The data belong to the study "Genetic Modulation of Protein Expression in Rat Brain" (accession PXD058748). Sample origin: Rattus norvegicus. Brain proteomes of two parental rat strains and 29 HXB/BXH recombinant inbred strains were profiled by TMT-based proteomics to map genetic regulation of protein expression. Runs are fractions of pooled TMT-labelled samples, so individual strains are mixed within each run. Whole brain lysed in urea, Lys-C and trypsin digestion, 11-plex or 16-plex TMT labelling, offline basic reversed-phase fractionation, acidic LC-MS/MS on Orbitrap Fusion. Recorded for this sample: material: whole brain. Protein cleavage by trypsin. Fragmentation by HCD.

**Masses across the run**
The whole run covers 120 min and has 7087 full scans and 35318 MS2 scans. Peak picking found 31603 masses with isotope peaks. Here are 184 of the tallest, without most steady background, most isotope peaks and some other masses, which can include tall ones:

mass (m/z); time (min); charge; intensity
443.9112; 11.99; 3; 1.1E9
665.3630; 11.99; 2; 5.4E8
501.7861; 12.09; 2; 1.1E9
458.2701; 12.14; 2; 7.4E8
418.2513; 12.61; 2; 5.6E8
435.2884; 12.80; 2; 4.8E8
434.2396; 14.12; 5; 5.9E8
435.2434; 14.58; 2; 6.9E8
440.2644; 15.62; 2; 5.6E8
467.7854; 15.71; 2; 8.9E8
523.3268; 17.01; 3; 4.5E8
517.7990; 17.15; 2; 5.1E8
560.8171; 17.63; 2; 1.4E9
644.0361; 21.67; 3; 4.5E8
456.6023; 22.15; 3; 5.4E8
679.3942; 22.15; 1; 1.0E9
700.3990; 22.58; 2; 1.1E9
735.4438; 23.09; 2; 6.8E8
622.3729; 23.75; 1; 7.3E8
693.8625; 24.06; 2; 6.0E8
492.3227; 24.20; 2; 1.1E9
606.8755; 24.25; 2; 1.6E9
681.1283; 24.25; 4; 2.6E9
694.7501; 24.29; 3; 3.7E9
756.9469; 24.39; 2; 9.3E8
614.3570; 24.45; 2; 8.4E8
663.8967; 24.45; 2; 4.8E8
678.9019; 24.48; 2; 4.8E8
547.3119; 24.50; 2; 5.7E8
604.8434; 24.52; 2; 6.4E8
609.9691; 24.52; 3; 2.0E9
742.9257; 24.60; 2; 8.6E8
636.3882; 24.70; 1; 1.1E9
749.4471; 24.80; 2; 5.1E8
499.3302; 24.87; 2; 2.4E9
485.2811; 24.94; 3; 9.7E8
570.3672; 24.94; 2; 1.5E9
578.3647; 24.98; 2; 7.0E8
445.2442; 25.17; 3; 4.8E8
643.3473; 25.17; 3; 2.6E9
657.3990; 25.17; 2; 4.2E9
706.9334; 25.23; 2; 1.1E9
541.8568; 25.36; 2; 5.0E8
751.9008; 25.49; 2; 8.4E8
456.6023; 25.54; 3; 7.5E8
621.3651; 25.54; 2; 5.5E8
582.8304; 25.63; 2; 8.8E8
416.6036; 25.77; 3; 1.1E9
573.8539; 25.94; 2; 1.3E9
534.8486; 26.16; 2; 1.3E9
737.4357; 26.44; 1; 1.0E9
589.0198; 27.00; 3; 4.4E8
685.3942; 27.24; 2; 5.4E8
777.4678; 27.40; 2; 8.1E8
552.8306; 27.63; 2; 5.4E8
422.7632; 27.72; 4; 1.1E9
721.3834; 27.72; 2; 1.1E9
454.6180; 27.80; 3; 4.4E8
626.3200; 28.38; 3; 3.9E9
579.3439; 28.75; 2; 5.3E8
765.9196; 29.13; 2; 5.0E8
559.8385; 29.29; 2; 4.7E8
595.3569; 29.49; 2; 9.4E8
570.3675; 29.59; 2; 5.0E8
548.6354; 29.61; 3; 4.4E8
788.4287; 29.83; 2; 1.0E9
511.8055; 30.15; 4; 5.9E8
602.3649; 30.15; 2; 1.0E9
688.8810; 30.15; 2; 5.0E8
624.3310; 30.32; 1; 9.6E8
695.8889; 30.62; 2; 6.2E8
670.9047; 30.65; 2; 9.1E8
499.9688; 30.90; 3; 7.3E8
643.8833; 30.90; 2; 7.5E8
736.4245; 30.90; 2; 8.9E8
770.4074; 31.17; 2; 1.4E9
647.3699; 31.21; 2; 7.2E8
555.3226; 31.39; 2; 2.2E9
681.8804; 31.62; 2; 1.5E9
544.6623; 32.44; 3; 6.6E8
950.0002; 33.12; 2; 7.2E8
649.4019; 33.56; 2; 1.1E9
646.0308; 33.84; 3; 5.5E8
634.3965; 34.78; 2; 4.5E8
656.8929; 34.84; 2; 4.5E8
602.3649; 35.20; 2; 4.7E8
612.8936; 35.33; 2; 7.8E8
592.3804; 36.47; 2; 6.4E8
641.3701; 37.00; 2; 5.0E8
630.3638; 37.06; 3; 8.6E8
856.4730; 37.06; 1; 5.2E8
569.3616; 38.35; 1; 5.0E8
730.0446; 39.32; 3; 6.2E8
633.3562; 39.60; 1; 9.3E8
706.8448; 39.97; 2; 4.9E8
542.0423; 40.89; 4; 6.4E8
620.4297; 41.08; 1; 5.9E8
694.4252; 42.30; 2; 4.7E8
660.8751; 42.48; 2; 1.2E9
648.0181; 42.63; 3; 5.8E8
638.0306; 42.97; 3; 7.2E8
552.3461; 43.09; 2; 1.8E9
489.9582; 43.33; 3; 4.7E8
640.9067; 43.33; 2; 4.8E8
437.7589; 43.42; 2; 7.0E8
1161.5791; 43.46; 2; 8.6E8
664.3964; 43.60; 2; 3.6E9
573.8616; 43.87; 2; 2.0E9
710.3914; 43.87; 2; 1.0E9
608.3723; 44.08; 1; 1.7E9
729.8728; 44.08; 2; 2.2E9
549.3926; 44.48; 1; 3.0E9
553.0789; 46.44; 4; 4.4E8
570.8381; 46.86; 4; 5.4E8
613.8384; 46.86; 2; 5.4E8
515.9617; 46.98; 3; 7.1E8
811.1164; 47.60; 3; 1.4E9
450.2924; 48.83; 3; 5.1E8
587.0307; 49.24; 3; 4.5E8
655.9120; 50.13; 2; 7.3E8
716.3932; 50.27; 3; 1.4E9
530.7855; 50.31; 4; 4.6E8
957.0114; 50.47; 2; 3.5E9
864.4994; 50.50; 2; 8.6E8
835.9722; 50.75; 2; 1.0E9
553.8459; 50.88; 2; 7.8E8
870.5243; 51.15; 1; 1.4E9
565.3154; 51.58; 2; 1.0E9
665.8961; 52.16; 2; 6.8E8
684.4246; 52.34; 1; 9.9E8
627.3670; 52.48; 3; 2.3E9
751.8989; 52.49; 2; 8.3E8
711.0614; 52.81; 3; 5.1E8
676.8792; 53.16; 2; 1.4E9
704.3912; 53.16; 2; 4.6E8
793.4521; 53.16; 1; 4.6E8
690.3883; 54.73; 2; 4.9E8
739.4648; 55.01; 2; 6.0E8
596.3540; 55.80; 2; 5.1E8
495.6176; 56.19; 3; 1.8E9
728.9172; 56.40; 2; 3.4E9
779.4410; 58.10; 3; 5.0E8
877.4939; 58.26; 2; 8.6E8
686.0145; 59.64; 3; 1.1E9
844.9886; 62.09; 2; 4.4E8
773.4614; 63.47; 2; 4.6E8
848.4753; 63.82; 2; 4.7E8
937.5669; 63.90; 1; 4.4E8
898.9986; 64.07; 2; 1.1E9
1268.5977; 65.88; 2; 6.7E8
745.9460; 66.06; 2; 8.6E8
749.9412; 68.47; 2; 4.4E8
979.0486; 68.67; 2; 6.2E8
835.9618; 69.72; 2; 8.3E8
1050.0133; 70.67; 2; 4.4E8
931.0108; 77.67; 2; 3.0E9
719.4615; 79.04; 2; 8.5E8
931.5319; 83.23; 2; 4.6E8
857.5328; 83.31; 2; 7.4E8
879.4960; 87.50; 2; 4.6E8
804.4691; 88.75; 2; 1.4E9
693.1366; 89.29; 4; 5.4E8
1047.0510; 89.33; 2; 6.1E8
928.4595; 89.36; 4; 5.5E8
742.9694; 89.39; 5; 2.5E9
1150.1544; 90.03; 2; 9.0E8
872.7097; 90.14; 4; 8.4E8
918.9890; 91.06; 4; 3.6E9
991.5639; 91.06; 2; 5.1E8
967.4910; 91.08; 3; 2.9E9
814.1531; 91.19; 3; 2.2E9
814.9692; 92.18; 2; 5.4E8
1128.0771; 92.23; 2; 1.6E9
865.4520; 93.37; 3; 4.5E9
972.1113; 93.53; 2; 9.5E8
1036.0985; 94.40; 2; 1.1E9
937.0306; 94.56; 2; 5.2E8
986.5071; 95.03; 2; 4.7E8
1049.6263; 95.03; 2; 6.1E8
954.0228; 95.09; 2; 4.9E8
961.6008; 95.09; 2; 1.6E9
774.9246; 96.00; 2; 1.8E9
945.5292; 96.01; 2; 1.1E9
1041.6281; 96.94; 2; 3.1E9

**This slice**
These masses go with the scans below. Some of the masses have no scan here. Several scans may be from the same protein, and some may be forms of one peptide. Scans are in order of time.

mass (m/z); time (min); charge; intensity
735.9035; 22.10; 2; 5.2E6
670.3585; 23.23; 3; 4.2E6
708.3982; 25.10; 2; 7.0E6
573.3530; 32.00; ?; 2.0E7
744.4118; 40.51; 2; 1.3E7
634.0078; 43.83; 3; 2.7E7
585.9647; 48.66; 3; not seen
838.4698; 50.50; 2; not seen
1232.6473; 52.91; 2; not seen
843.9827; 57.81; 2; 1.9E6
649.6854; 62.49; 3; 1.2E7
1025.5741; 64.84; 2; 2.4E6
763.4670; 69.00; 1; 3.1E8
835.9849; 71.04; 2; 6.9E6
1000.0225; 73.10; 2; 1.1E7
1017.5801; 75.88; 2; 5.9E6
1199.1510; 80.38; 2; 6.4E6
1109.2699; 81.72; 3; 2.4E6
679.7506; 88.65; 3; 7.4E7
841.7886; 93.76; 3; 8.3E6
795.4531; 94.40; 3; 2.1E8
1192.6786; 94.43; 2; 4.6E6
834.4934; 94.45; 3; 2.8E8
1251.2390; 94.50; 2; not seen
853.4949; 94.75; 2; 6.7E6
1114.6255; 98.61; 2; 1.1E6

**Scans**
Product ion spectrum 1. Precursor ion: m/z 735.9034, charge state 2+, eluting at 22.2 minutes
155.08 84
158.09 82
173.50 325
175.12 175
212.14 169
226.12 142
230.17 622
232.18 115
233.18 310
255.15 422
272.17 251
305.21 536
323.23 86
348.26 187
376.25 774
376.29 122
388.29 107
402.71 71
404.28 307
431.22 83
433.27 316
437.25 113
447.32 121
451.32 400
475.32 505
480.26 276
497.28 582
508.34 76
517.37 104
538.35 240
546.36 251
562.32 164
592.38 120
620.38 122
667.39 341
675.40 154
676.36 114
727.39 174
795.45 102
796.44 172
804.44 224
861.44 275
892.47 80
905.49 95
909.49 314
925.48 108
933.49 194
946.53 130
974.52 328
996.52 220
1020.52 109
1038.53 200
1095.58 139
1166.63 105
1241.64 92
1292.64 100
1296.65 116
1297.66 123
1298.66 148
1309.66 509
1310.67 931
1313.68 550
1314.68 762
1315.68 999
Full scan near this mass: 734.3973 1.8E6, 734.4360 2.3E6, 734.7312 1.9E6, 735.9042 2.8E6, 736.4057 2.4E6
Match: (tmtpro)-QENQGLPGAPR
How sure: 0.99
Annotation:
m/z 175.12: y1
m/z 272.17: y2
m/z 497.28: y5
m/z 667.39: y7
m/z 795.45: y8
m/z 909.49: y9
m/z 1038.53: y10
m/z 433.27: b1
m/z 562.32: b2
m/z 676.36: b3
m/z 861.44: b5
m/z 974.52: b6
m/z 158.09: y1-NH3
m/z 255.15: y2-NH3
m/z 480.26: y5-NH3
m/z 892.47: y9-NH3
m/z 1020.52: y10-H2O
m/z 946.53: a6
m/z 727.39: prec-NH3++
m/z 226.12: internal-PGA
m/z 305.21: whole tag

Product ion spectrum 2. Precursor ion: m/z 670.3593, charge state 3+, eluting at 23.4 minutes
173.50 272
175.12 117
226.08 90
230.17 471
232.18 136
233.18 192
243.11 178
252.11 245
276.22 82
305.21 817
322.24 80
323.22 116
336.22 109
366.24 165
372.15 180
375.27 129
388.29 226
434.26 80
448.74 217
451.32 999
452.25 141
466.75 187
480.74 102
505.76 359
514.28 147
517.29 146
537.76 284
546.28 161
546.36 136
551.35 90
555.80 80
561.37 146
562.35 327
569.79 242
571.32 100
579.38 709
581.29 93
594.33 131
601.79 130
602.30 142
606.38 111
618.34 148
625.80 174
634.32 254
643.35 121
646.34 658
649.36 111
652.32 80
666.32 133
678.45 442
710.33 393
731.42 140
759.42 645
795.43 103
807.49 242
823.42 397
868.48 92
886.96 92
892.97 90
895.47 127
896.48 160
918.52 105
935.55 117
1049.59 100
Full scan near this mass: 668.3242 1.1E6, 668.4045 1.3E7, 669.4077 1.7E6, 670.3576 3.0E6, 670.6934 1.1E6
Match: (tmtpro)-M(ox)EELHNQEVQK(tmtpro)
How sure: 0.99
Annotation:
m/z 451.32: y1
m/z 579.38: y2
m/z 678.45: y3
m/z 807.49: y4
m/z 935.55: y5
m/z 1049.59: y6
m/z 452.25: b1
m/z 581.29: b2
m/z 710.33: b3
m/z 823.42: b4
m/z 480.74: b5++
m/z 537.76: b6++
m/z 601.79: b7++
m/z 666.32: b8++
m/z 561.37: y2-H2O
m/z 562.35: y2-NH3
m/z 918.52: y5-NH3
m/z 517.29: b2-CH4SO
m/z 646.34: b3-CH4SO
m/z 759.42: b4-CH4SO
m/z 896.48: b5-CH4SO
m/z 795.43: a4
m/z 372.15: internal-NQE
m/z 305.21: whole tag
m/z 602.30: b7++ iso1

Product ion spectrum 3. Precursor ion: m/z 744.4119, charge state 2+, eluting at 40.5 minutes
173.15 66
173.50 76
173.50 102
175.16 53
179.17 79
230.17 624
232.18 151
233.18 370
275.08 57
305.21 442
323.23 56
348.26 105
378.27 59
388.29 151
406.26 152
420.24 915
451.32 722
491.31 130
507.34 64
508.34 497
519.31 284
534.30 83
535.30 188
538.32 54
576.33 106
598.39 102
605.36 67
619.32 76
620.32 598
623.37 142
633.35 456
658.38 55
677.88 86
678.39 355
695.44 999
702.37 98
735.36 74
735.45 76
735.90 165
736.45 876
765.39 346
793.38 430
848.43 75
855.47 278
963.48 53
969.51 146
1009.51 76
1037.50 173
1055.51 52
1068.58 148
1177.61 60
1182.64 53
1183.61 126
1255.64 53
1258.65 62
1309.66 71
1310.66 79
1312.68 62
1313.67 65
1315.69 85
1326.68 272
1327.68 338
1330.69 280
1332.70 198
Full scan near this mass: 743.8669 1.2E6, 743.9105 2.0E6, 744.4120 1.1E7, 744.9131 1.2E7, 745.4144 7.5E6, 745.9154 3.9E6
Match: (tmtpro)-DVNC(cam)PFK(tmtpro)
How sure: 0.99
Annotation:
m/z 451.32: y1
m/z 598.39: y2
m/z 695.44: y3
m/z 855.47: y4
m/z 969.51: y5
m/z 1068.58: y6
m/z 420.24: b1
m/z 519.31: b2
m/z 633.35: b3
m/z 793.38: b4
m/z 1037.50: b6
m/z 491.31: a2
m/z 605.36: a3
m/z 765.39: a4
m/z 1009.51: a6
m/z 735.90: prec-NH3++
m/z 305.21: whole tag

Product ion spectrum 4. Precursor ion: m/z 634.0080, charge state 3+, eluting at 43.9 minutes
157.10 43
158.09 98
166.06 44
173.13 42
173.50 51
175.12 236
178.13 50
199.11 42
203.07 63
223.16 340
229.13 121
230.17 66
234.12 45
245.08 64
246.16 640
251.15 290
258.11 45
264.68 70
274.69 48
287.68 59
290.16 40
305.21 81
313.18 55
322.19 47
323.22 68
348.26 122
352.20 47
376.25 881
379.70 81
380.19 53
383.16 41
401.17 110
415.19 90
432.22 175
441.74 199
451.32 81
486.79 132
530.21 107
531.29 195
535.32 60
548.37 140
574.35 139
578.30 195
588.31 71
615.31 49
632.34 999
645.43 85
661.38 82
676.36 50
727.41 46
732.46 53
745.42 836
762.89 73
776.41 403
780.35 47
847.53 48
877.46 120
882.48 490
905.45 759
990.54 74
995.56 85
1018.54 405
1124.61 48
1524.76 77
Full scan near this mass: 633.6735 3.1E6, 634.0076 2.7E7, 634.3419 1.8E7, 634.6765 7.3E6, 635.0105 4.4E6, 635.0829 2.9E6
Match: (tmtpro)-APTSDEIHITVGEAR
How sure: 0.99
Annotation:
m/z 175.12: y1
m/z 246.16: y2
m/z 432.22: y4
m/z 531.29: y5
m/z 632.34: y6
m/z 745.42: y7
m/z 882.48: y8
m/z 441.74: y8++
m/z 995.56: y9
m/z 1124.61: y10
m/z 1524.76: y14
m/z 762.89: y14++
m/z 376.25: b1
m/z 574.35: b3
m/z 661.38: b4
m/z 776.41: b5
m/z 905.45: b6
m/z 1018.54: b7
m/z 578.30: b8++
m/z 158.09: y1-NH3
m/z 229.13: y2-NH3
m/z 415.19: y4-NH3
m/z 615.31: y6-NH3
m/z 727.41: y7-H2O
m/z 676.36: b10-H2O++
m/z 348.26: a1
m/z 877.46: a6
m/z 990.54: a7
m/z 157.10: internal-VG
m/z 199.11: internal-PT
m/z 203.07: internal-SD
m/z 223.16: internal-IH-CO
m/z 245.08: internal-DE
m/z 251.15: internal-IH
m/z 258.11: internal-GEA
m/z 352.20: internal-HIT
m/z 380.19: internal-EIH
m/z 401.17: internal-PTSD
m/z 530.21: internal-PTSDE
m/z 305.21: whole tag

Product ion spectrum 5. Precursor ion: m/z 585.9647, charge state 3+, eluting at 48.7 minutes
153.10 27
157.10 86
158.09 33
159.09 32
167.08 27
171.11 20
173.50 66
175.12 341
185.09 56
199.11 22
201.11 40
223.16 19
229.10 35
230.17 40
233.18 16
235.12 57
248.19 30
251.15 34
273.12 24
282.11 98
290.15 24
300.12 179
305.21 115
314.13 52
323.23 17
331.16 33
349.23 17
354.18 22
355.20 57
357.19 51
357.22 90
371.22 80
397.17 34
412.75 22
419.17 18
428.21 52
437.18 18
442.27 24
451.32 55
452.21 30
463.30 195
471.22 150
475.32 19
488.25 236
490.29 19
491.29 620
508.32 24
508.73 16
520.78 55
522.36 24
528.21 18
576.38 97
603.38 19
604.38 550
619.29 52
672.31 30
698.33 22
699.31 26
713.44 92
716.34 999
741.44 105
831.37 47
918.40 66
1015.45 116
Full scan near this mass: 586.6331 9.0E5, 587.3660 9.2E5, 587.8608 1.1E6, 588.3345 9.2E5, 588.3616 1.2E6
Match: (tmtpro)-WLHPSDPMPTDR
How sure: 0.99
Annotation:
m/z 175.12: y1
m/z 290.15: y2
m/z 488.25: y4
m/z 619.29: y5
m/z 716.34: y6
m/z 831.37: y7
m/z 918.40: y8
m/z 1015.45: y9
m/z 491.29: b1
m/z 604.38: b2
m/z 741.44: b3
m/z 371.22: b3++
m/z 520.78: b6++
m/z 158.09: y1-NH3
m/z 273.12: y2-NH3
m/z 471.22: y4-NH3
m/z 698.33: y6-H2O
m/z 699.31: y6-NH3
m/z 463.30: a1
m/z 576.38: a2
m/z 713.44: a3
m/z 157.10: internal-PS-CO
m/z 167.08: internal-PS-H2O
m/z 171.11: internal-PT-CO
m/z 185.09: internal-PS
m/z 199.11: internal-PT
m/z 201.11: internal-PM-CO
m/z 223.16: internal-LH-CO
m/z 229.10: internal-PM
m/z 235.12: internal-HP
m/z 251.15: internal-LH
m/z 282.11: internal-PSD-H2O
m/z 300.12: internal-PSD
m/z 314.13: internal-PTD
m/z 397.17: internal-PSDP
m/z 437.18: internal-HPSD
m/z 528.21: internal-PSDPM
m/z 159.09: W immonium
m/z 305.21: whole tag

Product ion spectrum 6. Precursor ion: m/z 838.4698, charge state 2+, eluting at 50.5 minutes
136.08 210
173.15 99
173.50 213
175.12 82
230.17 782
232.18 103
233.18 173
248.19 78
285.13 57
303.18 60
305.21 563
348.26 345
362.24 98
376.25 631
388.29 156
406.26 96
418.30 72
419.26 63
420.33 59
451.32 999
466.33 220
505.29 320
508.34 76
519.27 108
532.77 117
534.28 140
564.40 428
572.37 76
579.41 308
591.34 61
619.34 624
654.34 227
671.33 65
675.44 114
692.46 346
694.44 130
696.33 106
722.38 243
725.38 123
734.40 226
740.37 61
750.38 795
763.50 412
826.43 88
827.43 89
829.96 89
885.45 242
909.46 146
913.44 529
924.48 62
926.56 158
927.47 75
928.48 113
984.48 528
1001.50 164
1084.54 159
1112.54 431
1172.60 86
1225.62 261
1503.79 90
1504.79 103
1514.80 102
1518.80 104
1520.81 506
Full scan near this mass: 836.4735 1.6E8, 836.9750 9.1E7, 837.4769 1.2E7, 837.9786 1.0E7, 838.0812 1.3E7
Match: (tmtpro)-AENMYAQIK(tmtpro)
How sure: 0.99
Annotation:
m/z 451.32: y1
m/z 564.40: y2
m/z 692.46: y3
m/z 763.50: y4
m/z 926.56: y5
m/z 376.25: b1
m/z 505.29: b2
m/z 619.34: b3
m/z 750.38: b4
m/z 913.44: b5
m/z 984.48: b6
m/z 1112.54: b7
m/z 1225.62: b8
m/z 675.44: y3-NH3
m/z 348.26: a1
m/z 591.34: a3
m/z 722.38: a4
m/z 885.45: a5
m/z 1084.54: a7
m/z 829.96: prec-NH3++
m/z 136.08: Y immonium
m/z 305.21: whole tag

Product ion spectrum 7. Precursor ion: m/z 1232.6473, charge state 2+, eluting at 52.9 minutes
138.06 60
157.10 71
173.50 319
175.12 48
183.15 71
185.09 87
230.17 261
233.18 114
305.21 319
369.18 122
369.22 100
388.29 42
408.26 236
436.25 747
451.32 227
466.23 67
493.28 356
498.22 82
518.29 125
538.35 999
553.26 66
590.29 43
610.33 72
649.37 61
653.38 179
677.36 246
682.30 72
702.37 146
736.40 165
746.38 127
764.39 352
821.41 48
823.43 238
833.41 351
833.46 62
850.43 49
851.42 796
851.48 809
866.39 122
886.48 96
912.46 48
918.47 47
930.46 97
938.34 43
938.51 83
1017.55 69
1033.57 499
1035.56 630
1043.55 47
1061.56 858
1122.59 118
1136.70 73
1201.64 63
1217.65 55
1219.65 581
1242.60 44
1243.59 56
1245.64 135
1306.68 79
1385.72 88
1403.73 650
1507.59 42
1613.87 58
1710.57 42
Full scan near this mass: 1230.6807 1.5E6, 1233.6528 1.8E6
Match: (tmtpro)-MGPSSSPIPSPSPSPTDSK(tmtpro)
How sure: 0.99
Annotation:
m/z 451.32: y1
m/z 538.35: y2
m/z 653.38: y3
m/z 851.48: y5
m/z 938.51: y6
m/z 1035.56: y7
m/z 1122.59: y8
m/z 1219.65: y9
m/z 610.33: y9++
m/z 1306.68: y10
m/z 1403.73: y11
m/z 702.37: y11++
m/z 1613.87: y13
m/z 436.25: b1
m/z 493.28: b2
m/z 677.36: b4
m/z 764.39: b5
m/z 851.42: b6
m/z 1061.56: b8
m/z 1245.64: b10
m/z 833.46: y5-H2O
m/z 1017.55: y7-H2O
m/z 1201.64: y9-H2O
m/z 1385.72: y11-H2O
m/z 746.38: b5-H2O
m/z 833.41: b6-H2O
m/z 930.46: b7-H2O
m/z 1043.55: b8-H2O
m/z 408.26: a1
m/z 649.37: a4
m/z 736.40: a5
m/z 823.43: a6
m/z 1033.57: a8
m/z 1217.65: a10
m/z 157.10: internal-PS-CO
m/z 185.09: internal-PS
m/z 369.18: internal-PSPS
m/z 466.23: internal-PSPSP
m/z 498.22: internal-PSPTD
m/z 553.26: internal-PSPSPS
m/z 305.21: whole tag

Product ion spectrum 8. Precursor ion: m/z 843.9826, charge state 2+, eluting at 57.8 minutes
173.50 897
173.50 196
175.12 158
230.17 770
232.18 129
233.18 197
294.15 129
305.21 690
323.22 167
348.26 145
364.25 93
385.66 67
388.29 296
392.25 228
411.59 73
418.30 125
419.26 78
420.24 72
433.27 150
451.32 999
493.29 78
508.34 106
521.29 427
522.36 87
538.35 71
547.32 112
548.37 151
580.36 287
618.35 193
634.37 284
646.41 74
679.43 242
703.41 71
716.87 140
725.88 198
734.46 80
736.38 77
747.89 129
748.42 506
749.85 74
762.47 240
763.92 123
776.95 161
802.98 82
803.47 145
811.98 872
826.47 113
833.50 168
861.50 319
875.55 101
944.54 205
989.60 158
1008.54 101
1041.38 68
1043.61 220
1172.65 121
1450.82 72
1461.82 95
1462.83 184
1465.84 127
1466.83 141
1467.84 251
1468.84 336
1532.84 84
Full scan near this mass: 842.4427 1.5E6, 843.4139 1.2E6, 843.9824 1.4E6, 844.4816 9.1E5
Match: (tmtpro)-SELNLM(ox)VEK(tmtpro)
How sure: 0.99
Annotation:
m/z 451.32: y1
m/z 580.36: y2
m/z 679.43: y3
m/z 826.47: y4
m/z 392.25: b1
m/z 521.29: b2
m/z 634.37: b3
m/z 748.42: b4
m/z 861.50: b5
m/z 1008.54: b6
m/z 762.47: y4-CH4SO
m/z 875.55: y5-CH4SO
m/z 989.60: y6-CH4SO
m/z 944.54: b6-CH4SO
m/z 1043.61: b7-CH4SO
m/z 1172.65: b8-CH4SO
m/z 364.25: a1
m/z 493.29: a2
m/z 833.50: a5
m/z 811.98: prec-CH4SO++
m/z 305.21: whole tag

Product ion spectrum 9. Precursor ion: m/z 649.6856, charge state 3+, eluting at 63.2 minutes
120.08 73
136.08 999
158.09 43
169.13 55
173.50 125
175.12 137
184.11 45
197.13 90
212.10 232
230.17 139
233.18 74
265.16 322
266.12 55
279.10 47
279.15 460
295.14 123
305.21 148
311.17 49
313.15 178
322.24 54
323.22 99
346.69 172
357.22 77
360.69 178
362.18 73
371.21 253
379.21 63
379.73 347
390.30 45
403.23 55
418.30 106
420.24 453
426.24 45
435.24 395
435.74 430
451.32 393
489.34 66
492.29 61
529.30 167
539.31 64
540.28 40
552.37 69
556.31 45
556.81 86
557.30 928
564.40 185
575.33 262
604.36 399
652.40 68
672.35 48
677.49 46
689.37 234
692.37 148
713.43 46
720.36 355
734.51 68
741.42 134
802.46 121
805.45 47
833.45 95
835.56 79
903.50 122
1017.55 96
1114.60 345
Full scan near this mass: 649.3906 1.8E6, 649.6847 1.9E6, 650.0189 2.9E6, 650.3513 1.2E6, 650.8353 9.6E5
Match: (tmtpro)-DHYIPNTINPVFGR
How sure: 0.99
Annotation:
m/z 175.12: y1
m/z 379.21: y3
m/z 575.33: y5
m/z 689.37: y6
m/z 802.46: y7
m/z 903.50: y8
m/z 1017.55: y9
m/z 1114.60: y10
m/z 420.24: b1
m/z 557.30: b2
m/z 279.15: b2++
m/z 720.36: b3
m/z 360.69: b3++
m/z 833.45: b4
m/z 158.09: y1-NH3
m/z 362.18: y3-NH3
m/z 672.35: y6-NH3
m/z 529.30: a2
m/z 692.37: a3
m/z 805.45: a4
m/z 169.13: internal-PV-CO
m/z 184.11: internal-PN-CO
m/z 197.13: internal-PV
m/z 212.10: internal-PN
m/z 295.14: internal-PNT-H2O
m/z 311.17: internal-NPV
m/z 313.15: internal-PNT
m/z 426.24: internal-IPNT
m/z 540.28: internal-PNTIN
m/z 120.08: F immonium
m/z 136.08: Y immonium
m/z 305.21: whole tag

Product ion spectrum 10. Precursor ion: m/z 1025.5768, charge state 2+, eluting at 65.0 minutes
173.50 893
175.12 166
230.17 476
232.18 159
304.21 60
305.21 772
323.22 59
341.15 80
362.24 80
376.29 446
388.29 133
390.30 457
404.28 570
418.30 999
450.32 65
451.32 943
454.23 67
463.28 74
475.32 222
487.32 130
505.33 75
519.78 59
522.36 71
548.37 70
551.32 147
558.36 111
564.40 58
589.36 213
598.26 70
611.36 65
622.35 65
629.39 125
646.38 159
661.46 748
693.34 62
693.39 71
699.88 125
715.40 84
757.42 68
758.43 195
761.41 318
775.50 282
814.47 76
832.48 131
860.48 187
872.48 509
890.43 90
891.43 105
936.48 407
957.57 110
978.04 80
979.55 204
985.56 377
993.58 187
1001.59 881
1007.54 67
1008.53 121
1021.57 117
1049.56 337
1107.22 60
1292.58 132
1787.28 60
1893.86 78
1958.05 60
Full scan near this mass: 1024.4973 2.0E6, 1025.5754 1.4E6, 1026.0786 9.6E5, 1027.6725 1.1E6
Match: (tmtpro)-VM(ox)AAENIPENPLK(tmtpro)
How sure: 0.99
Annotation:
m/z 451.32: y1
m/z 564.40: y2
m/z 661.46: y3
m/z 775.50: y4
m/z 1001.59: y6
m/z 404.28: b1
m/z 551.32: b2
m/z 622.35: b3
m/z 693.39: b4
m/z 936.48: b6
m/z 1049.56: b7
m/z 487.32: b2-CH4SO
m/z 558.36: b3-CH4SO
m/z 629.39: b4-CH4SO
m/z 758.43: b5-CH4SO
m/z 872.48: b6-CH4SO
m/z 985.56: b7-CH4SO
m/z 376.29: a1
m/z 1021.57: a7
m/z 993.58: prec-CH4SO++
m/z 341.15: internal-PEN
m/z 454.23: internal-ENIP
m/z 305.21: whole tag

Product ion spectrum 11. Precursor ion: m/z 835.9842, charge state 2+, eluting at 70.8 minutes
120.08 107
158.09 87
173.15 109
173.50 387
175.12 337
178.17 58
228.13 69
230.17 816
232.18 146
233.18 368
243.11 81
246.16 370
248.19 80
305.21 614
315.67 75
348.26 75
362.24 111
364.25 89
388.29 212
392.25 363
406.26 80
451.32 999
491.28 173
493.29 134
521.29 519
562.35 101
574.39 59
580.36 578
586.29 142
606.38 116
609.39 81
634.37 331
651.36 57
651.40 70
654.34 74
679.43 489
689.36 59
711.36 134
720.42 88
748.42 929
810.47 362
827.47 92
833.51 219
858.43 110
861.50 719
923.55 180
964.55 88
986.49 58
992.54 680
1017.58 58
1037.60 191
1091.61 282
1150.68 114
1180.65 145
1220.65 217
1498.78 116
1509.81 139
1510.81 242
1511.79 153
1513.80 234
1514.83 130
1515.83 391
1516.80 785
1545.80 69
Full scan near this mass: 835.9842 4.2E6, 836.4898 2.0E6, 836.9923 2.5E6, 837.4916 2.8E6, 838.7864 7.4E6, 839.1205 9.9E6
Against scan 8, the neutral mass is about 16.00 Da lighter. Shared peaks include that scan's b1, b2, b3, b4, b5, y1, y2 and y3. Moved by the same mass: that scan's b6 to 992.54, y4 to 810.47.
Match: (tmtpro)-SELNLMVEK(tmtpro)
How sure: 0.99
Annotation:
m/z 451.32: y1
m/z 580.36: y2
m/z 679.43: y3
m/z 810.47: y4
m/z 923.55: y5
m/z 1037.60: y6
m/z 1150.68: y7
m/z 392.25: b1
m/z 521.29: b2
m/z 634.37: b3
m/z 748.42: b4
m/z 861.50: b5
m/z 992.54: b6
m/z 1091.61: b7
m/z 1220.65: b8
m/z 562.35: y2-H2O
m/z 364.25: a1
m/z 493.29: a2
m/z 606.38: a3
m/z 720.42: a4
m/z 833.51: a5
m/z 964.55: a6
m/z 827.47: prec-NH3++
m/z 228.13: internal-LN
m/z 305.21: whole tag

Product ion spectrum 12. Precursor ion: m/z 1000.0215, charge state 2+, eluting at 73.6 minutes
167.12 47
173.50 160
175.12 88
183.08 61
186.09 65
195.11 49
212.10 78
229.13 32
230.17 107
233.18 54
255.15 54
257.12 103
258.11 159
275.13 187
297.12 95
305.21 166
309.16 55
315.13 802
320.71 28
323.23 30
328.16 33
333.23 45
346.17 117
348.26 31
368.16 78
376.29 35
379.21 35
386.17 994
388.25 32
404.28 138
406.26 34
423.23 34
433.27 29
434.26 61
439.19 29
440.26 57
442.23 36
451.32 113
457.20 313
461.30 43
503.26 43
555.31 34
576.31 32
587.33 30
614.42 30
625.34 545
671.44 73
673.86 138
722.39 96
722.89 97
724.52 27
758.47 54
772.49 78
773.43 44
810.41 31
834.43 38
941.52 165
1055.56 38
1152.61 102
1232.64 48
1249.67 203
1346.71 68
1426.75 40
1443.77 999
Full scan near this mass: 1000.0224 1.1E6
Match: (ac)-SAGGAAVPPPPNPAVSFPAPR
How sure: 0.99
Annotation:
m/z 175.12: y1
m/z 440.26: y4
m/z 587.33: y5
m/z 773.43: y7
m/z 941.52: y9
m/z 1055.56: y10
m/z 1152.61: y11
m/z 1249.67: y12
m/z 625.34: y12++
m/z 1346.71: y13
m/z 673.86: y13++
m/z 1443.77: y14
m/z 722.39: y14++
m/z 258.11: b3
m/z 315.13: b4
m/z 386.17: b5
m/z 457.20: b6
m/z 255.15: y2-NH3
m/z 423.23: y4-NH3
m/z 1232.64: y12-NH3
m/z 1426.75: y14-NH3
m/z 183.08: b2-H2O
m/z 297.12: b4-H2O
m/z 368.16: b5-H2O
m/z 439.19: b6-H2O
m/z 167.12: internal-PP-CO
m/z 186.09: internal-AGG
m/z 195.11: internal-PP
m/z 212.10: internal-PN
m/z 257.12: internal-AGGA
m/z 309.16: internal-PPN
m/z 503.26: internal-PPPPN
m/z 576.31: internal-PPNPAV
m/z 722.89: y14++ iso1

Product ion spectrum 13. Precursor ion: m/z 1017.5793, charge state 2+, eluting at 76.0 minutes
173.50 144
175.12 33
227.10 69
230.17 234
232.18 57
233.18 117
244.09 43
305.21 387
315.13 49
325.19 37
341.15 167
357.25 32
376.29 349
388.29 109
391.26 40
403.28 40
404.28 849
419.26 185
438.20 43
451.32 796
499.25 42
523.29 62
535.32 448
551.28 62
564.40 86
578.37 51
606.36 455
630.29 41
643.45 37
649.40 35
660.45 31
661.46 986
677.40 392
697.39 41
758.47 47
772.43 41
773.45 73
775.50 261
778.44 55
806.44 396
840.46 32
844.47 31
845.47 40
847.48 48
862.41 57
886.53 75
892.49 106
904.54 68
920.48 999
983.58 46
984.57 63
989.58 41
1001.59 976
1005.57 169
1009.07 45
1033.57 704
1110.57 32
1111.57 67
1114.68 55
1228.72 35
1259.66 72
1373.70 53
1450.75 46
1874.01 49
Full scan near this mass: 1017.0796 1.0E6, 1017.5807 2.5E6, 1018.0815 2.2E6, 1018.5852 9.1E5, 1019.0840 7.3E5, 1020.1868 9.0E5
Against scan 10, this peptide measures about 15.99 Da lighter. Shared peaks include scan 10's b1, y1, y2, y3, y4 and y6. Shifted by that mass: that scan's b2 to 535.32, b3 to 606.36, b4 to 677.40, b6 to 920.48, b7 to 1033.57.
Match: (tmtpro)-VMAAENIPENPLK(tmtpro)
How sure: 0.99
Annotation:
m/z 451.32: y1
m/z 564.40: y2
m/z 661.46: y3
m/z 775.50: y4
m/z 904.54: y5
m/z 1001.59: y6
m/z 1114.68: y7
m/z 1228.72: y8
m/z 404.28: b1
m/z 535.32: b2
m/z 606.36: b3
m/z 677.40: b4
m/z 806.44: b5
m/z 920.48: b6
m/z 1033.57: b7
m/z 1259.66: b9
m/z 1373.70: b10
m/z 643.45: y3-H2O
m/z 758.47: y4-NH3
m/z 886.53: y5-H2O
m/z 983.58: y6-H2O
m/z 984.57: y6-NH3
m/z 376.29: a1
m/z 578.37: a3
m/z 649.40: a4
m/z 778.44: a5
m/z 892.49: a6
m/z 1005.57: a7
m/z 1009.07: prec-NH3++
m/z 227.10: internal-PE
m/z 244.09: internal-EN
m/z 315.13: internal-AEN
m/z 325.19: internal-NIP
m/z 341.15: internal-PEN
m/z 438.20: internal-PENP
m/z 551.28: internal-PENPL
m/z 305.21: whole tag

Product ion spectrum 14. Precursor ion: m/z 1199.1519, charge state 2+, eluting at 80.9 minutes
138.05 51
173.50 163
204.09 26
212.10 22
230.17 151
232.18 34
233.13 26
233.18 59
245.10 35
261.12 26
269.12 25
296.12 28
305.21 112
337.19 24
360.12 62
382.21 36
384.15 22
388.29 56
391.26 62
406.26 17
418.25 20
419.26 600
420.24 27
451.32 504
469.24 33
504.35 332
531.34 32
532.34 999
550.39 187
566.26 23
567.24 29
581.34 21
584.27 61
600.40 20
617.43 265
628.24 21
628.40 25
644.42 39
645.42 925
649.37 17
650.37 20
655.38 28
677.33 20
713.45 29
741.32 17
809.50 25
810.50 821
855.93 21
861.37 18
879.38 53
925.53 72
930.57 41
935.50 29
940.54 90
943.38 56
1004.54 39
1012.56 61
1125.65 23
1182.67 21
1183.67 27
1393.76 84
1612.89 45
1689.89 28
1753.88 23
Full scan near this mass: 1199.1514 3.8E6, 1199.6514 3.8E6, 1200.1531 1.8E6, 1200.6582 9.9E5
Match: (tmtpro)-NLIPM(ox)DPNGLSDPYVK(tmtpro)
How sure: 0.99
Annotation:
m/z 451.32: y1
m/z 550.39: y2
m/z 713.45: y3
m/z 810.50: y4
m/z 925.53: y5
m/z 1012.56: y6
m/z 1125.65: y7
m/z 1182.67: y8
m/z 1393.76: y10
m/z 419.26: b1
m/z 532.34: b2
m/z 645.42: b3
m/z 1004.54: b6
m/z 628.40: b3-NH3
m/z 940.54: b6-CH4SO
m/z 391.26: a1
m/z 504.35: a2
m/z 617.43: a3
m/z 212.10: internal-PN
m/z 233.13: internal-PY-CO
m/z 245.10: internal-PM(ox)
m/z 261.12: internal-PY
m/z 269.12: internal-PNG
m/z 360.12: internal-PM(ox)D
m/z 382.21: internal-PNGL
m/z 384.15: internal-DPNG
m/z 469.24: internal-PNGLS
m/z 584.27: internal-PNGLSD
m/z 628.24: internal-PM(ox)DPNG
m/z 305.21: whole tag
m/z 1183.67: y8 iso1

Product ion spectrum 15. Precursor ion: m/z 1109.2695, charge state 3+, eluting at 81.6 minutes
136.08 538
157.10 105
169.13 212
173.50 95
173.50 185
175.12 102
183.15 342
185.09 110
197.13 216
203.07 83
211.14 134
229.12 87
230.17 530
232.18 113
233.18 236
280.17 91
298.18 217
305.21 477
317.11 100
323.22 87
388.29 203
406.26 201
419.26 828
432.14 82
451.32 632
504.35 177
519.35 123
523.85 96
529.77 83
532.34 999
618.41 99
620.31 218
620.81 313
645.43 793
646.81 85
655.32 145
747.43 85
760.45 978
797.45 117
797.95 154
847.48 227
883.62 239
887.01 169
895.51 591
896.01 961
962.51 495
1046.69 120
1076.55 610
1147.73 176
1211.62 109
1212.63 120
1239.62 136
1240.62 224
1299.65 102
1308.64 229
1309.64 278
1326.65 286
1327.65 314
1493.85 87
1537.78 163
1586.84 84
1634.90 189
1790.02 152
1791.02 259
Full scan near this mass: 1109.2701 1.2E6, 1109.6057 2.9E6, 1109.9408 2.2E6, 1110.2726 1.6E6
Match: (tmtpro)-NILDSDNYSPIPVTSEETYK(tmtpro)K(tmtpro)
How sure: 0.99
Annotation:
m/z 451.32: y1
m/z 883.62: y2
m/z 1046.69: y3
m/z 523.85: y3++
m/z 1147.73: y4
m/z 797.45: y8++
m/z 1790.02: y10
m/z 895.51: y10++
m/z 419.26: b1
m/z 532.34: b2
m/z 645.43: b3
m/z 760.45: b4
m/z 847.48: b5
m/z 962.51: b6
m/z 1076.55: b7
m/z 1239.62: b8
m/z 1326.65: b9
m/z 1308.64: b9-H2O
m/z 504.35: a2
m/z 1211.62: a8
m/z 157.10: internal-SP-CO
m/z 169.13: internal-PV-CO
m/z 183.15: internal-PI-CO
m/z 185.09: internal-SP
m/z 197.13: internal-PV
m/z 203.07: internal-DS
m/z 211.14: internal-PI
m/z 229.12: internal-LD
m/z 280.17: internal-SPI-H2O
m/z 298.18: internal-SPI
m/z 317.11: internal-SDN
m/z 432.14: internal-DSDN
m/z 136.08: Y immonium
m/z 305.21: whole tag
m/z 797.95: y8++ iso1
m/z 896.01: y10++ iso1
m/z 1212.63: a8 iso1
m/z 1309.64: b9-H2O iso1
m/z 1327.65: b9 iso1
m/z 1791.02: y10 iso1

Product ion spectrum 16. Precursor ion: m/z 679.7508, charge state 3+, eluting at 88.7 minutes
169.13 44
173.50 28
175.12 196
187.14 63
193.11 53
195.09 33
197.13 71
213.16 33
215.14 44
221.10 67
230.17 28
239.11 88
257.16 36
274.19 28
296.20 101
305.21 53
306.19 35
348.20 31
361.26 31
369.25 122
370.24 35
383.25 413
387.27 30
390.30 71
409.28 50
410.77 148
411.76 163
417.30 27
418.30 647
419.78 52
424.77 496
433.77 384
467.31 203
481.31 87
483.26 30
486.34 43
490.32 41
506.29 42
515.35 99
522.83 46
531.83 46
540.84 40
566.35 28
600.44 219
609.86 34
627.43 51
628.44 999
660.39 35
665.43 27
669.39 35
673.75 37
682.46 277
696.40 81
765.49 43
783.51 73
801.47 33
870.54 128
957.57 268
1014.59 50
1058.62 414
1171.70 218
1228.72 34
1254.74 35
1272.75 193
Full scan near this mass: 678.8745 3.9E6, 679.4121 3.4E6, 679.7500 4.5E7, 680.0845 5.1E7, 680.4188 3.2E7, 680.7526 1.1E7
Match: (tmtpro)-LPLHTLTSSTPVVLVR
How sure: 0.99
Annotation:
m/z 175.12: y1
m/z 274.19: y2
m/z 387.27: y3
m/z 486.34: y4
m/z 682.46: y6
m/z 783.51: y7
m/z 870.54: y8
m/z 957.57: y9
m/z 1058.62: y10
m/z 1171.70: y11
m/z 1272.75: y12
m/z 418.30: b1
m/z 515.35: b2
m/z 628.44: b3
m/z 765.49: b4
m/z 383.25: b4++
m/z 433.77: b5++
m/z 490.32: b6++
m/z 540.84: b7++
m/z 1254.74: b9
m/z 257.16: y2-NH3
m/z 370.24: y3-NH3
m/z 665.43: y6-NH3
m/z 696.40: y13-H2O++
m/z 801.47: y15-H2O++
m/z 424.77: b5-H2O++
m/z 481.31: b6-H2O++
m/z 531.83: b7-H2O++
m/z 669.39: b10-H2O++
m/z 390.30: a1
m/z 600.44: a3
m/z 673.75: prec-H2O+++
m/z 169.13: internal-PV-CO
m/z 187.14: internal-TL-CO
m/z 197.13: internal-PV
m/z 213.16: internal-VL
m/z 215.14: internal-TL
m/z 221.10: internal-HT-H2O
m/z 239.11: internal-HT
m/z 296.20: internal-PVV
m/z 348.20: internal-PLH
m/z 409.28: internal-PVVL
m/z 305.21: whole tag

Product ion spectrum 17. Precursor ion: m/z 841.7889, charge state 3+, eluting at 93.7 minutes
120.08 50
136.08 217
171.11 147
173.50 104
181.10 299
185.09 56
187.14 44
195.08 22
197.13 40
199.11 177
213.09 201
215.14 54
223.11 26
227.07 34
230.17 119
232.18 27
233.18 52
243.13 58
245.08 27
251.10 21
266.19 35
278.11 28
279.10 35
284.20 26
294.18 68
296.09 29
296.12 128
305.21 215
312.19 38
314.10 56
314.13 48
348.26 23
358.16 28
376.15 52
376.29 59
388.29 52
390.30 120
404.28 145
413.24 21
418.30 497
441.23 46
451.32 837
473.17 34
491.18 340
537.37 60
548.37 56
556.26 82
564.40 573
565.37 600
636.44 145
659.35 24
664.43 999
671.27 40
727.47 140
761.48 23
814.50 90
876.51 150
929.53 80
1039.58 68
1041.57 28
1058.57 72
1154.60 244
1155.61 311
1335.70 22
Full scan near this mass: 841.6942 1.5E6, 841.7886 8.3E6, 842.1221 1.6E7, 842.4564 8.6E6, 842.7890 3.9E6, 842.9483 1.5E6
Match: (tmtpro)-IFVPDYDPTIEDSYLK(tmtpro)
How sure: 0.99
Annotation:
m/z 451.32: y1
m/z 564.40: y2
m/z 727.47: y3
m/z 814.50: y4
m/z 929.53: y5
m/z 1058.57: y6
m/z 418.30: b1
m/z 565.37: b2
m/z 664.43: b3
m/z 761.48: b4
m/z 876.51: b5
m/z 1039.58: b6
m/z 1154.60: b7
m/z 390.30: a1
m/z 537.37: a2
m/z 636.44: a3
m/z 171.11: internal-PT-CO
m/z 181.10: internal-PT-H2O
m/z 185.09: internal-PD-CO
m/z 187.14: internal-TI-CO
m/z 197.13: internal-VP
m/z 199.11: internal-PT
m/z 213.09: internal-PD
m/z 215.14: internal-TI
m/z 223.11: internal-SY-CO
m/z 227.07: internal-ED-H2O
m/z 243.13: internal-IE
m/z 245.08: internal-ED
m/z 251.10: internal-SY
m/z 279.10: internal-DY
m/z 294.18: internal-PTI-H2O
m/z 296.12: internal-DPT-H2O
m/z 312.19: internal-PTI
m/z 314.13: internal-DPT
m/z 358.16: internal-IED
m/z 376.15: internal-PDY
m/z 441.23: internal-PTIE
m/z 491.18: internal-PDYD
m/z 556.26: internal-PTIED
m/z 120.08: F immonium
m/z 136.08: Y immonium
m/z 305.21: whole tag
m/z 1155.61: b7 iso1

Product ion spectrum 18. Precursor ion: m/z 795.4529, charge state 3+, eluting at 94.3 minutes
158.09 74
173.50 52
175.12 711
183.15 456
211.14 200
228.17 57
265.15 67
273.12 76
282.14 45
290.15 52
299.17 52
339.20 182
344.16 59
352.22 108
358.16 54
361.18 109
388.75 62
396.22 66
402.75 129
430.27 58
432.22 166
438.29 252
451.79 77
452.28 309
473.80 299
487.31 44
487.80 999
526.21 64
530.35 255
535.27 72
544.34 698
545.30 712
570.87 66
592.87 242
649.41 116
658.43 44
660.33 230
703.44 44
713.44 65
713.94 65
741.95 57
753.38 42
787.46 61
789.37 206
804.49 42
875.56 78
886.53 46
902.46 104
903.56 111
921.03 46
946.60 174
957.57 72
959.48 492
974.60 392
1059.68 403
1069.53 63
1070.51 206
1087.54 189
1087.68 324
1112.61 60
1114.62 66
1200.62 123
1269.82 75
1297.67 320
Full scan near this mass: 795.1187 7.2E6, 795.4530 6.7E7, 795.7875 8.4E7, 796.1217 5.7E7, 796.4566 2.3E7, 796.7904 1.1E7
Match: (tmtpro)-RLETVALPLQGLEDLAADR
How sure: 0.99
Annotation:
m/z 175.12: y1
m/z 290.15: y2
m/z 361.18: y3
m/z 432.22: y4
m/z 545.30: y5
m/z 660.33: y6
m/z 789.37: y7
m/z 902.46: y8
m/z 959.48: y9
m/z 1087.54: y10
m/z 1200.62: y11
m/z 1297.67: y12
m/z 703.44: b3
m/z 352.22: b3++
m/z 804.49: b4
m/z 402.75: b4++
m/z 903.56: b5
m/z 452.28: b5++
m/z 974.60: b6
m/z 487.80: b6++
m/z 1087.68: b7
m/z 544.34: b7++
m/z 592.87: b8++
m/z 649.41: b9++
m/z 713.44: b10++
m/z 741.95: b11++
m/z 158.09: y1-NH3
m/z 273.12: y2-NH3
m/z 344.16: y3-NH3
m/z 1069.53: y10-H2O
m/z 1070.51: y10-NH3
m/z 535.27: y10-H2O++
m/z 787.46: b4-NH3
m/z 886.53: b5-NH3
m/z 957.57: b6-NH3
m/z 875.56: a5
m/z 946.60: a6
m/z 1059.68: a7
m/z 183.15: internal-LP-CO
m/z 211.14: internal-LP
m/z 299.17: internal-LQG
m/z 339.20: internal-PLQ
m/z 358.16: internal-LED
m/z 396.22: internal-PLQG
m/z 713.94: b10++ iso1

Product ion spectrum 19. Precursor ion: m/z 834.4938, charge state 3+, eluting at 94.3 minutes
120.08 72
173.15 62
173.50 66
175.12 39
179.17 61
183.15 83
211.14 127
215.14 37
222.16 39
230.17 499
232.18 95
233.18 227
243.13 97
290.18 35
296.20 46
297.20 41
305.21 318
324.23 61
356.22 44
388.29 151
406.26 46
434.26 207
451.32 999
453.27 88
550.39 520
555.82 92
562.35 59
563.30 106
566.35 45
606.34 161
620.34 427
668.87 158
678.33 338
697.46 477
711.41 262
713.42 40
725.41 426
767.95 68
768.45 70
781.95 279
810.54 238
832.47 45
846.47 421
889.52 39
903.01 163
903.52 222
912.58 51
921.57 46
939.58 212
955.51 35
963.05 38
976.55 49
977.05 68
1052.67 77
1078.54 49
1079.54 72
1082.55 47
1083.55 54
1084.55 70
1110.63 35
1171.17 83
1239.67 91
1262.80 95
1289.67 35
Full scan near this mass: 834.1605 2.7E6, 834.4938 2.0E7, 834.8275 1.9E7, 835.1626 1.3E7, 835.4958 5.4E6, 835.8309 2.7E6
Match: (tmtpro)-EEDK(tmtpro)EPLIELFVK(tmtpro)
How sure: 0.99
Annotation:
m/z 451.32: y1
m/z 550.39: y2
m/z 697.46: y3
m/z 810.54: y4
m/z 939.58: y5
m/z 1052.67: y6
m/z 1262.80: y8
m/z 912.58: y10++
m/z 434.26: b1
m/z 563.30: b2
m/z 678.33: b3
m/z 1110.63: b4
m/z 555.82: b4++
m/z 1239.67: b5
m/z 620.34: b5++
m/z 668.87: b6++
m/z 725.41: b7++
m/z 781.95: b8++
m/z 846.47: b9++
m/z 903.01: b10++
m/z 976.55: b11++
m/z 921.57: y5-H2O
m/z 406.26: a1
m/z 183.15: internal-PL-CO
m/z 211.14: internal-PL
m/z 215.14: internal-IE-CO
m/z 243.13: internal-IE
m/z 324.23: internal-PLI
m/z 356.22: internal-LIE
m/z 453.27: internal-EPLI
m/z 562.35: internal-K(tmtpro)E
m/z 566.35: internal-PLIEL
m/z 713.42: internal-PLIELF
m/z 120.08: F immonium
m/z 305.21: whole tag
m/z 903.52: b10++ iso1
m/z 977.05: b11++ iso1

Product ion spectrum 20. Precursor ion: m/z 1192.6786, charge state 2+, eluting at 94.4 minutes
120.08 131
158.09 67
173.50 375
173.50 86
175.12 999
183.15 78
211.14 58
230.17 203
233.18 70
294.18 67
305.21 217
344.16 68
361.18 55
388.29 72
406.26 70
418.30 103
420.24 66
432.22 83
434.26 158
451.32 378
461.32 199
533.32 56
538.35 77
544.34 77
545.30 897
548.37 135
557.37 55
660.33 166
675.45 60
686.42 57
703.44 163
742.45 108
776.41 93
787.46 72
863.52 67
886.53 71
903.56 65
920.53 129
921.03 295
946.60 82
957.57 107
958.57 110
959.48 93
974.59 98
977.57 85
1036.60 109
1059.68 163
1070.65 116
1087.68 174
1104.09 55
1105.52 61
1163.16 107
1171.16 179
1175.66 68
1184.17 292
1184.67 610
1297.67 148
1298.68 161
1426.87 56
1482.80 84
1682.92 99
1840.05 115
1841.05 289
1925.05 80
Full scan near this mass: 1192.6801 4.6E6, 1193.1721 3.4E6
Same neutral mass as scan 18, in a different charge state and at about the same time. Recurring here: scan 18's b7, y1, y3, y4, y5, y6, y9 and y12.
Match: (tmtpro)-RLETVALPLQGLEDLAADR
How sure: 0.99
Annotation:
m/z 175.12: y1
m/z 361.18: y3
m/z 432.22: y4
m/z 545.30: y5
m/z 660.33: y6
m/z 959.48: y9
m/z 1297.67: y12
m/z 461.32: b1
m/z 703.44: b3
m/z 903.56: b5
m/z 974.59: b6
m/z 1087.68: b7
m/z 1840.05: b14
m/z 920.53: b14++
m/z 158.09: y1-NH3
m/z 344.16: y3-NH3
m/z 557.37: b2-NH3
m/z 686.42: b3-NH3
m/z 787.46: b4-NH3
m/z 886.53: b5-NH3
m/z 957.57: b6-NH3
m/z 1070.65: b7-NH3
m/z 675.45: a3
m/z 946.60: a6
m/z 1059.68: a7
m/z 1184.17: prec-NH3++
m/z 183.15: internal-LP-CO
m/z 211.14: internal-LP
m/z 305.21: whole tag
m/z 958.57: b6-NH3 iso1
m/z 1184.67: prec-NH3++ iso1
m/z 1298.68: y12 iso1

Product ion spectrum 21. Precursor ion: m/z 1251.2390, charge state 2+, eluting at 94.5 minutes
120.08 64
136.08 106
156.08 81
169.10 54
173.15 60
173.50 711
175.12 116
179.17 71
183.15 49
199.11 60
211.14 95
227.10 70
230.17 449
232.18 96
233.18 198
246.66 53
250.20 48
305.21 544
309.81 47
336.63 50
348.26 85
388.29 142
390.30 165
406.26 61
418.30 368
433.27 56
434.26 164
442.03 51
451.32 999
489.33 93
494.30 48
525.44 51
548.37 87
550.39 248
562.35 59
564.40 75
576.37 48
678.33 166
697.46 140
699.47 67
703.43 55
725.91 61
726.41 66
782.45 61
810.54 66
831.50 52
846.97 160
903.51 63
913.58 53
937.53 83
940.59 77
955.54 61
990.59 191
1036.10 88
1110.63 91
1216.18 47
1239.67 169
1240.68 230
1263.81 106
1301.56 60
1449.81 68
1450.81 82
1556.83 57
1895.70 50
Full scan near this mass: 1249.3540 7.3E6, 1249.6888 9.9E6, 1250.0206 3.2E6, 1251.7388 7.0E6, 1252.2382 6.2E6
Same neutral mass as scan 19, at another charge and at about the same time. Recurring here: scan 19's b1, b3, b4, b5, y1, y2, y3 and y4.
Match: (tmtpro)-EEDK(tmtpro)EPLIELFVK(tmtpro)
How sure: 0.99
Annotation:
m/z 451.32: y1
m/z 550.39: y2
m/z 697.46: y3
m/z 810.54: y4
m/z 434.26: b1
m/z 678.33: b3
m/z 1110.63: b4
m/z 1239.67: b5
m/z 1449.81: b7
m/z 406.26: a1
m/z 120.08: F immonium
m/z 305.21: whole tag
m/z 1240.68: b5 iso1
m/z 1450.81: b7 iso1

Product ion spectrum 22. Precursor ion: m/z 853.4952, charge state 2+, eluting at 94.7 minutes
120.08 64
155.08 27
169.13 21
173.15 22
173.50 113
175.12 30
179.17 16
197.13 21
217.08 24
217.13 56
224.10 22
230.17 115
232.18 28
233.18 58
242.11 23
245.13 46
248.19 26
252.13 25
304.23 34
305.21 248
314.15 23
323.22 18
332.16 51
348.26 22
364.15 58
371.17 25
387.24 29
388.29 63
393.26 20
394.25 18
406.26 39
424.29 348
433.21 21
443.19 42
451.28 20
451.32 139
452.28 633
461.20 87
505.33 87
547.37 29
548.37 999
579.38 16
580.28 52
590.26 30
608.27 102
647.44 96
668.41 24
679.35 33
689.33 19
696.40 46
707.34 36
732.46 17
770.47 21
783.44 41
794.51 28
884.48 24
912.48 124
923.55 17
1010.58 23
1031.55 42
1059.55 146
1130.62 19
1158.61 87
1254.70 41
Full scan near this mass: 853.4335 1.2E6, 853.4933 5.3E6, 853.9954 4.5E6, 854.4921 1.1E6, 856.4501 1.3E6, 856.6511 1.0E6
Match: (tmtpro)-FPFSEFVPK(tmtpro)
How sure: 0.99
Annotation:
m/z 451.32: y1
m/z 548.37: y2
m/z 647.44: y3
m/z 794.51: y4
m/z 923.55: y5
m/z 1010.58: y6
m/z 1254.70: y8
m/z 452.28: b1
m/z 696.40: b3
m/z 783.44: b4
m/z 912.48: b5
m/z 1059.55: b6
m/z 1158.61: b7
m/z 424.29: a1
m/z 668.41: a3
m/z 884.48: a5
m/z 1031.55: a6
m/z 1130.62: a7
m/z 169.13: internal-VP-CO
m/z 197.13: internal-VP
m/z 217.08: internal-SE
m/z 217.13: internal-PF-CO
m/z 245.13: internal-PF
m/z 314.15: internal-PFS-H2O
m/z 332.16: internal-PFS
m/z 364.15: internal-FSE
m/z 461.20: internal-PFSE
m/z 608.27: internal-PFSEF
m/z 707.34: internal-PFSEFV
m/z 120.08: F immonium
m/z 305.21: whole tag

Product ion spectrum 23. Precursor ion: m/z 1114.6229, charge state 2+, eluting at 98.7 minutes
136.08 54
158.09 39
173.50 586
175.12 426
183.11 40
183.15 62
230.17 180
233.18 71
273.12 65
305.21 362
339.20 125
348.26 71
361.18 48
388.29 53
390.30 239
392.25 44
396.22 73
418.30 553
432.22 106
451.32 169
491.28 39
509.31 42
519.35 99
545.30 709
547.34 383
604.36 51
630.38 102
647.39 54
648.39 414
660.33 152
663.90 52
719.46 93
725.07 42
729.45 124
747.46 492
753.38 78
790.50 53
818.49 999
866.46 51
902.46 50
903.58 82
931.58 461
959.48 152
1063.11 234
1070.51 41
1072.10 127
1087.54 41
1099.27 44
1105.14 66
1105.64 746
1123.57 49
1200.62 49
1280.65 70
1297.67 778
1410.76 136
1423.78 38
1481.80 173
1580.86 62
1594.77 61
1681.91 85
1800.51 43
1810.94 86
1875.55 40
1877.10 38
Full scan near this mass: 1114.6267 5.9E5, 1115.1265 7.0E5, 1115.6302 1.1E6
Compared with scan 18, this peptide measures about 156.11 Da lighter. Shared peaks include scan 18's y4, y5, y6, y8, y9, y10, y11 and y12. Shifted by that mass: scan 18's b3 to 547.34 (b2 here), b4 to 648.39 (b3 here), b5 to 747.46 (b4 here), b6 to 818.49 (b5 here), b7 to 931.58 (b6 here).
Match: (tmtpro)-LETVALPLQGLEDLAADR
How sure: 0.99
Annotation:
m/z 175.12: y1
m/z 361.18: y3
m/z 432.22: y4
m/z 545.30: y5
m/z 660.33: y6
m/z 902.46: y8
m/z 959.48: y9
m/z 1087.54: y10
m/z 1200.62: y11
m/z 1297.67: y12
m/z 1410.76: y13
m/z 1481.80: y14
m/z 1580.86: y15
m/z 1681.91: y16
m/z 1810.94: y17
m/z 418.30: b1
m/z 547.34: b2
m/z 648.39: b3
m/z 747.46: b4
m/z 818.49: b5
m/z 931.58: b6
m/z 158.09: y1-NH3
m/z 273.12: y2-NH3
m/z 1070.51: y10-NH3
m/z 1280.65: y12-NH3
m/z 630.38: b3-H2O
m/z 729.45: b4-H2O
m/z 390.30: a1
m/z 519.35: a2
m/z 719.46: a4
m/z 790.50: a5
m/z 903.58: a6
m/z 339.20: internal-PLQ
m/z 396.22: internal-PLQG
m/z 509.31: internal-PLQGL
m/z 305.21: whole tag

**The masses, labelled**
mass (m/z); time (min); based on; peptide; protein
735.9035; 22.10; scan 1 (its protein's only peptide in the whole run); (tmtpro)-QENQGLPGAPR; Apbb1ip (rests on one peptide)
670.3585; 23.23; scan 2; (tmtpro)-M(ox)EELHNQEVQK(tmtpro); Nono
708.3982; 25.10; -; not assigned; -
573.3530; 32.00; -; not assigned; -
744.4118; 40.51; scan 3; (tmtpro)-DVNC(cam)PFK(tmtpro); Rtraf
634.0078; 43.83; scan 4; (tmtpro)-APTSDEIHITVGEAR; Prkcg
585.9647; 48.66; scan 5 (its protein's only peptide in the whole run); (tmtpro)-WLHPSDPMPTDR; L1cam (rests on one peptide)
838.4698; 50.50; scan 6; (tmtpro)-AENMYAQIK(tmtpro); Macf1
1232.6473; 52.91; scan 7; (tmtpro)-MGPSSSPIPSPSPSPTDSK(tmtpro); Prkcg
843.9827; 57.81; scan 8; (tmtpro)-SELNLM(ox)VEK(tmtpro); Macf1
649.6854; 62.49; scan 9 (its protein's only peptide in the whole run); (tmtpro)-DHYIPNTINPVFGR; Myof (rests on one peptide)
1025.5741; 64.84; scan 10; (tmtpro)-VM(ox)AAENIPENPLK(tmtpro); Stat1
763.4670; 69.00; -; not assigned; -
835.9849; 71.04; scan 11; (tmtpro)-SELNLMVEK(tmtpro); Macf1
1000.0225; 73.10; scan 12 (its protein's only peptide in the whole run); (ac)-SAGGAAVPPPPNPAVSFPAPR; Mal2 (rests on one peptide)
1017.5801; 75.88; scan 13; (tmtpro)-VMAAENIPENPLK(tmtpro); Stat1
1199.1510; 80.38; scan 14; (tmtpro)-NLIPM(ox)DPNGLSDPYVK(tmtpro); Prkcg (or a close relative)
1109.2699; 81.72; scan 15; (tmtpro)-NILDSDNYSPIPVTSEETYK(tmtpro)K(tmtpro); Exoc6b
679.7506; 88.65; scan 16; (tmtpro)-LPLHTLTSSTPVVLVR; Tmem11
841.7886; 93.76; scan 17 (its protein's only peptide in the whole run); (tmtpro)-IFVPDYDPTIEDSYLK(tmtpro); Mras (rests on one peptide)
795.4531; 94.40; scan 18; (tmtpro)-RLETVALPLQGLEDLAADR; Macf1
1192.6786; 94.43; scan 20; (tmtpro)-RLETVALPLQGLEDLAADR; Macf1
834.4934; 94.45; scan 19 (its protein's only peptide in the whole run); (tmtpro)-EEDK(tmtpro)EPLIELFVK(tmtpro); Clic4 (rests on one peptide)
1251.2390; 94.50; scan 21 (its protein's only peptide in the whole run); (tmtpro)-EEDK(tmtpro)EPLIELFVK(tmtpro); Clic4 (rests on one peptide)
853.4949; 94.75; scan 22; (tmtpro)-FPFSEFVPK(tmtpro); Exoc6b
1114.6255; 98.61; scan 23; (tmtpro)-LETVALPLQGLEDLAADR; Macf1

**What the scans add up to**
- Scans 4, 7 and 14: 3 peptides of Protein kinase C gamma type (Prkcg, P63319). These scans cover residues 167-197 and 317-335 of its 697 residues. 1 of the peptides could also come from a close relative.
- Scans 6, 8, 11, 18, 20 and 23: 4 peptides of Microtubule-actin cross-linking factor 1 (Macf1, D3ZHV2). These scans cover residues 1133-1141, 2704-2722 and 3907-3915 of its 5430 residues.
- Scans 15 and 22: 2 peptides of Exocyst complex component (Exoc6b, A0ABK0M2U2). These scans cover residues 446-466 and 487-495 of its 814 residues.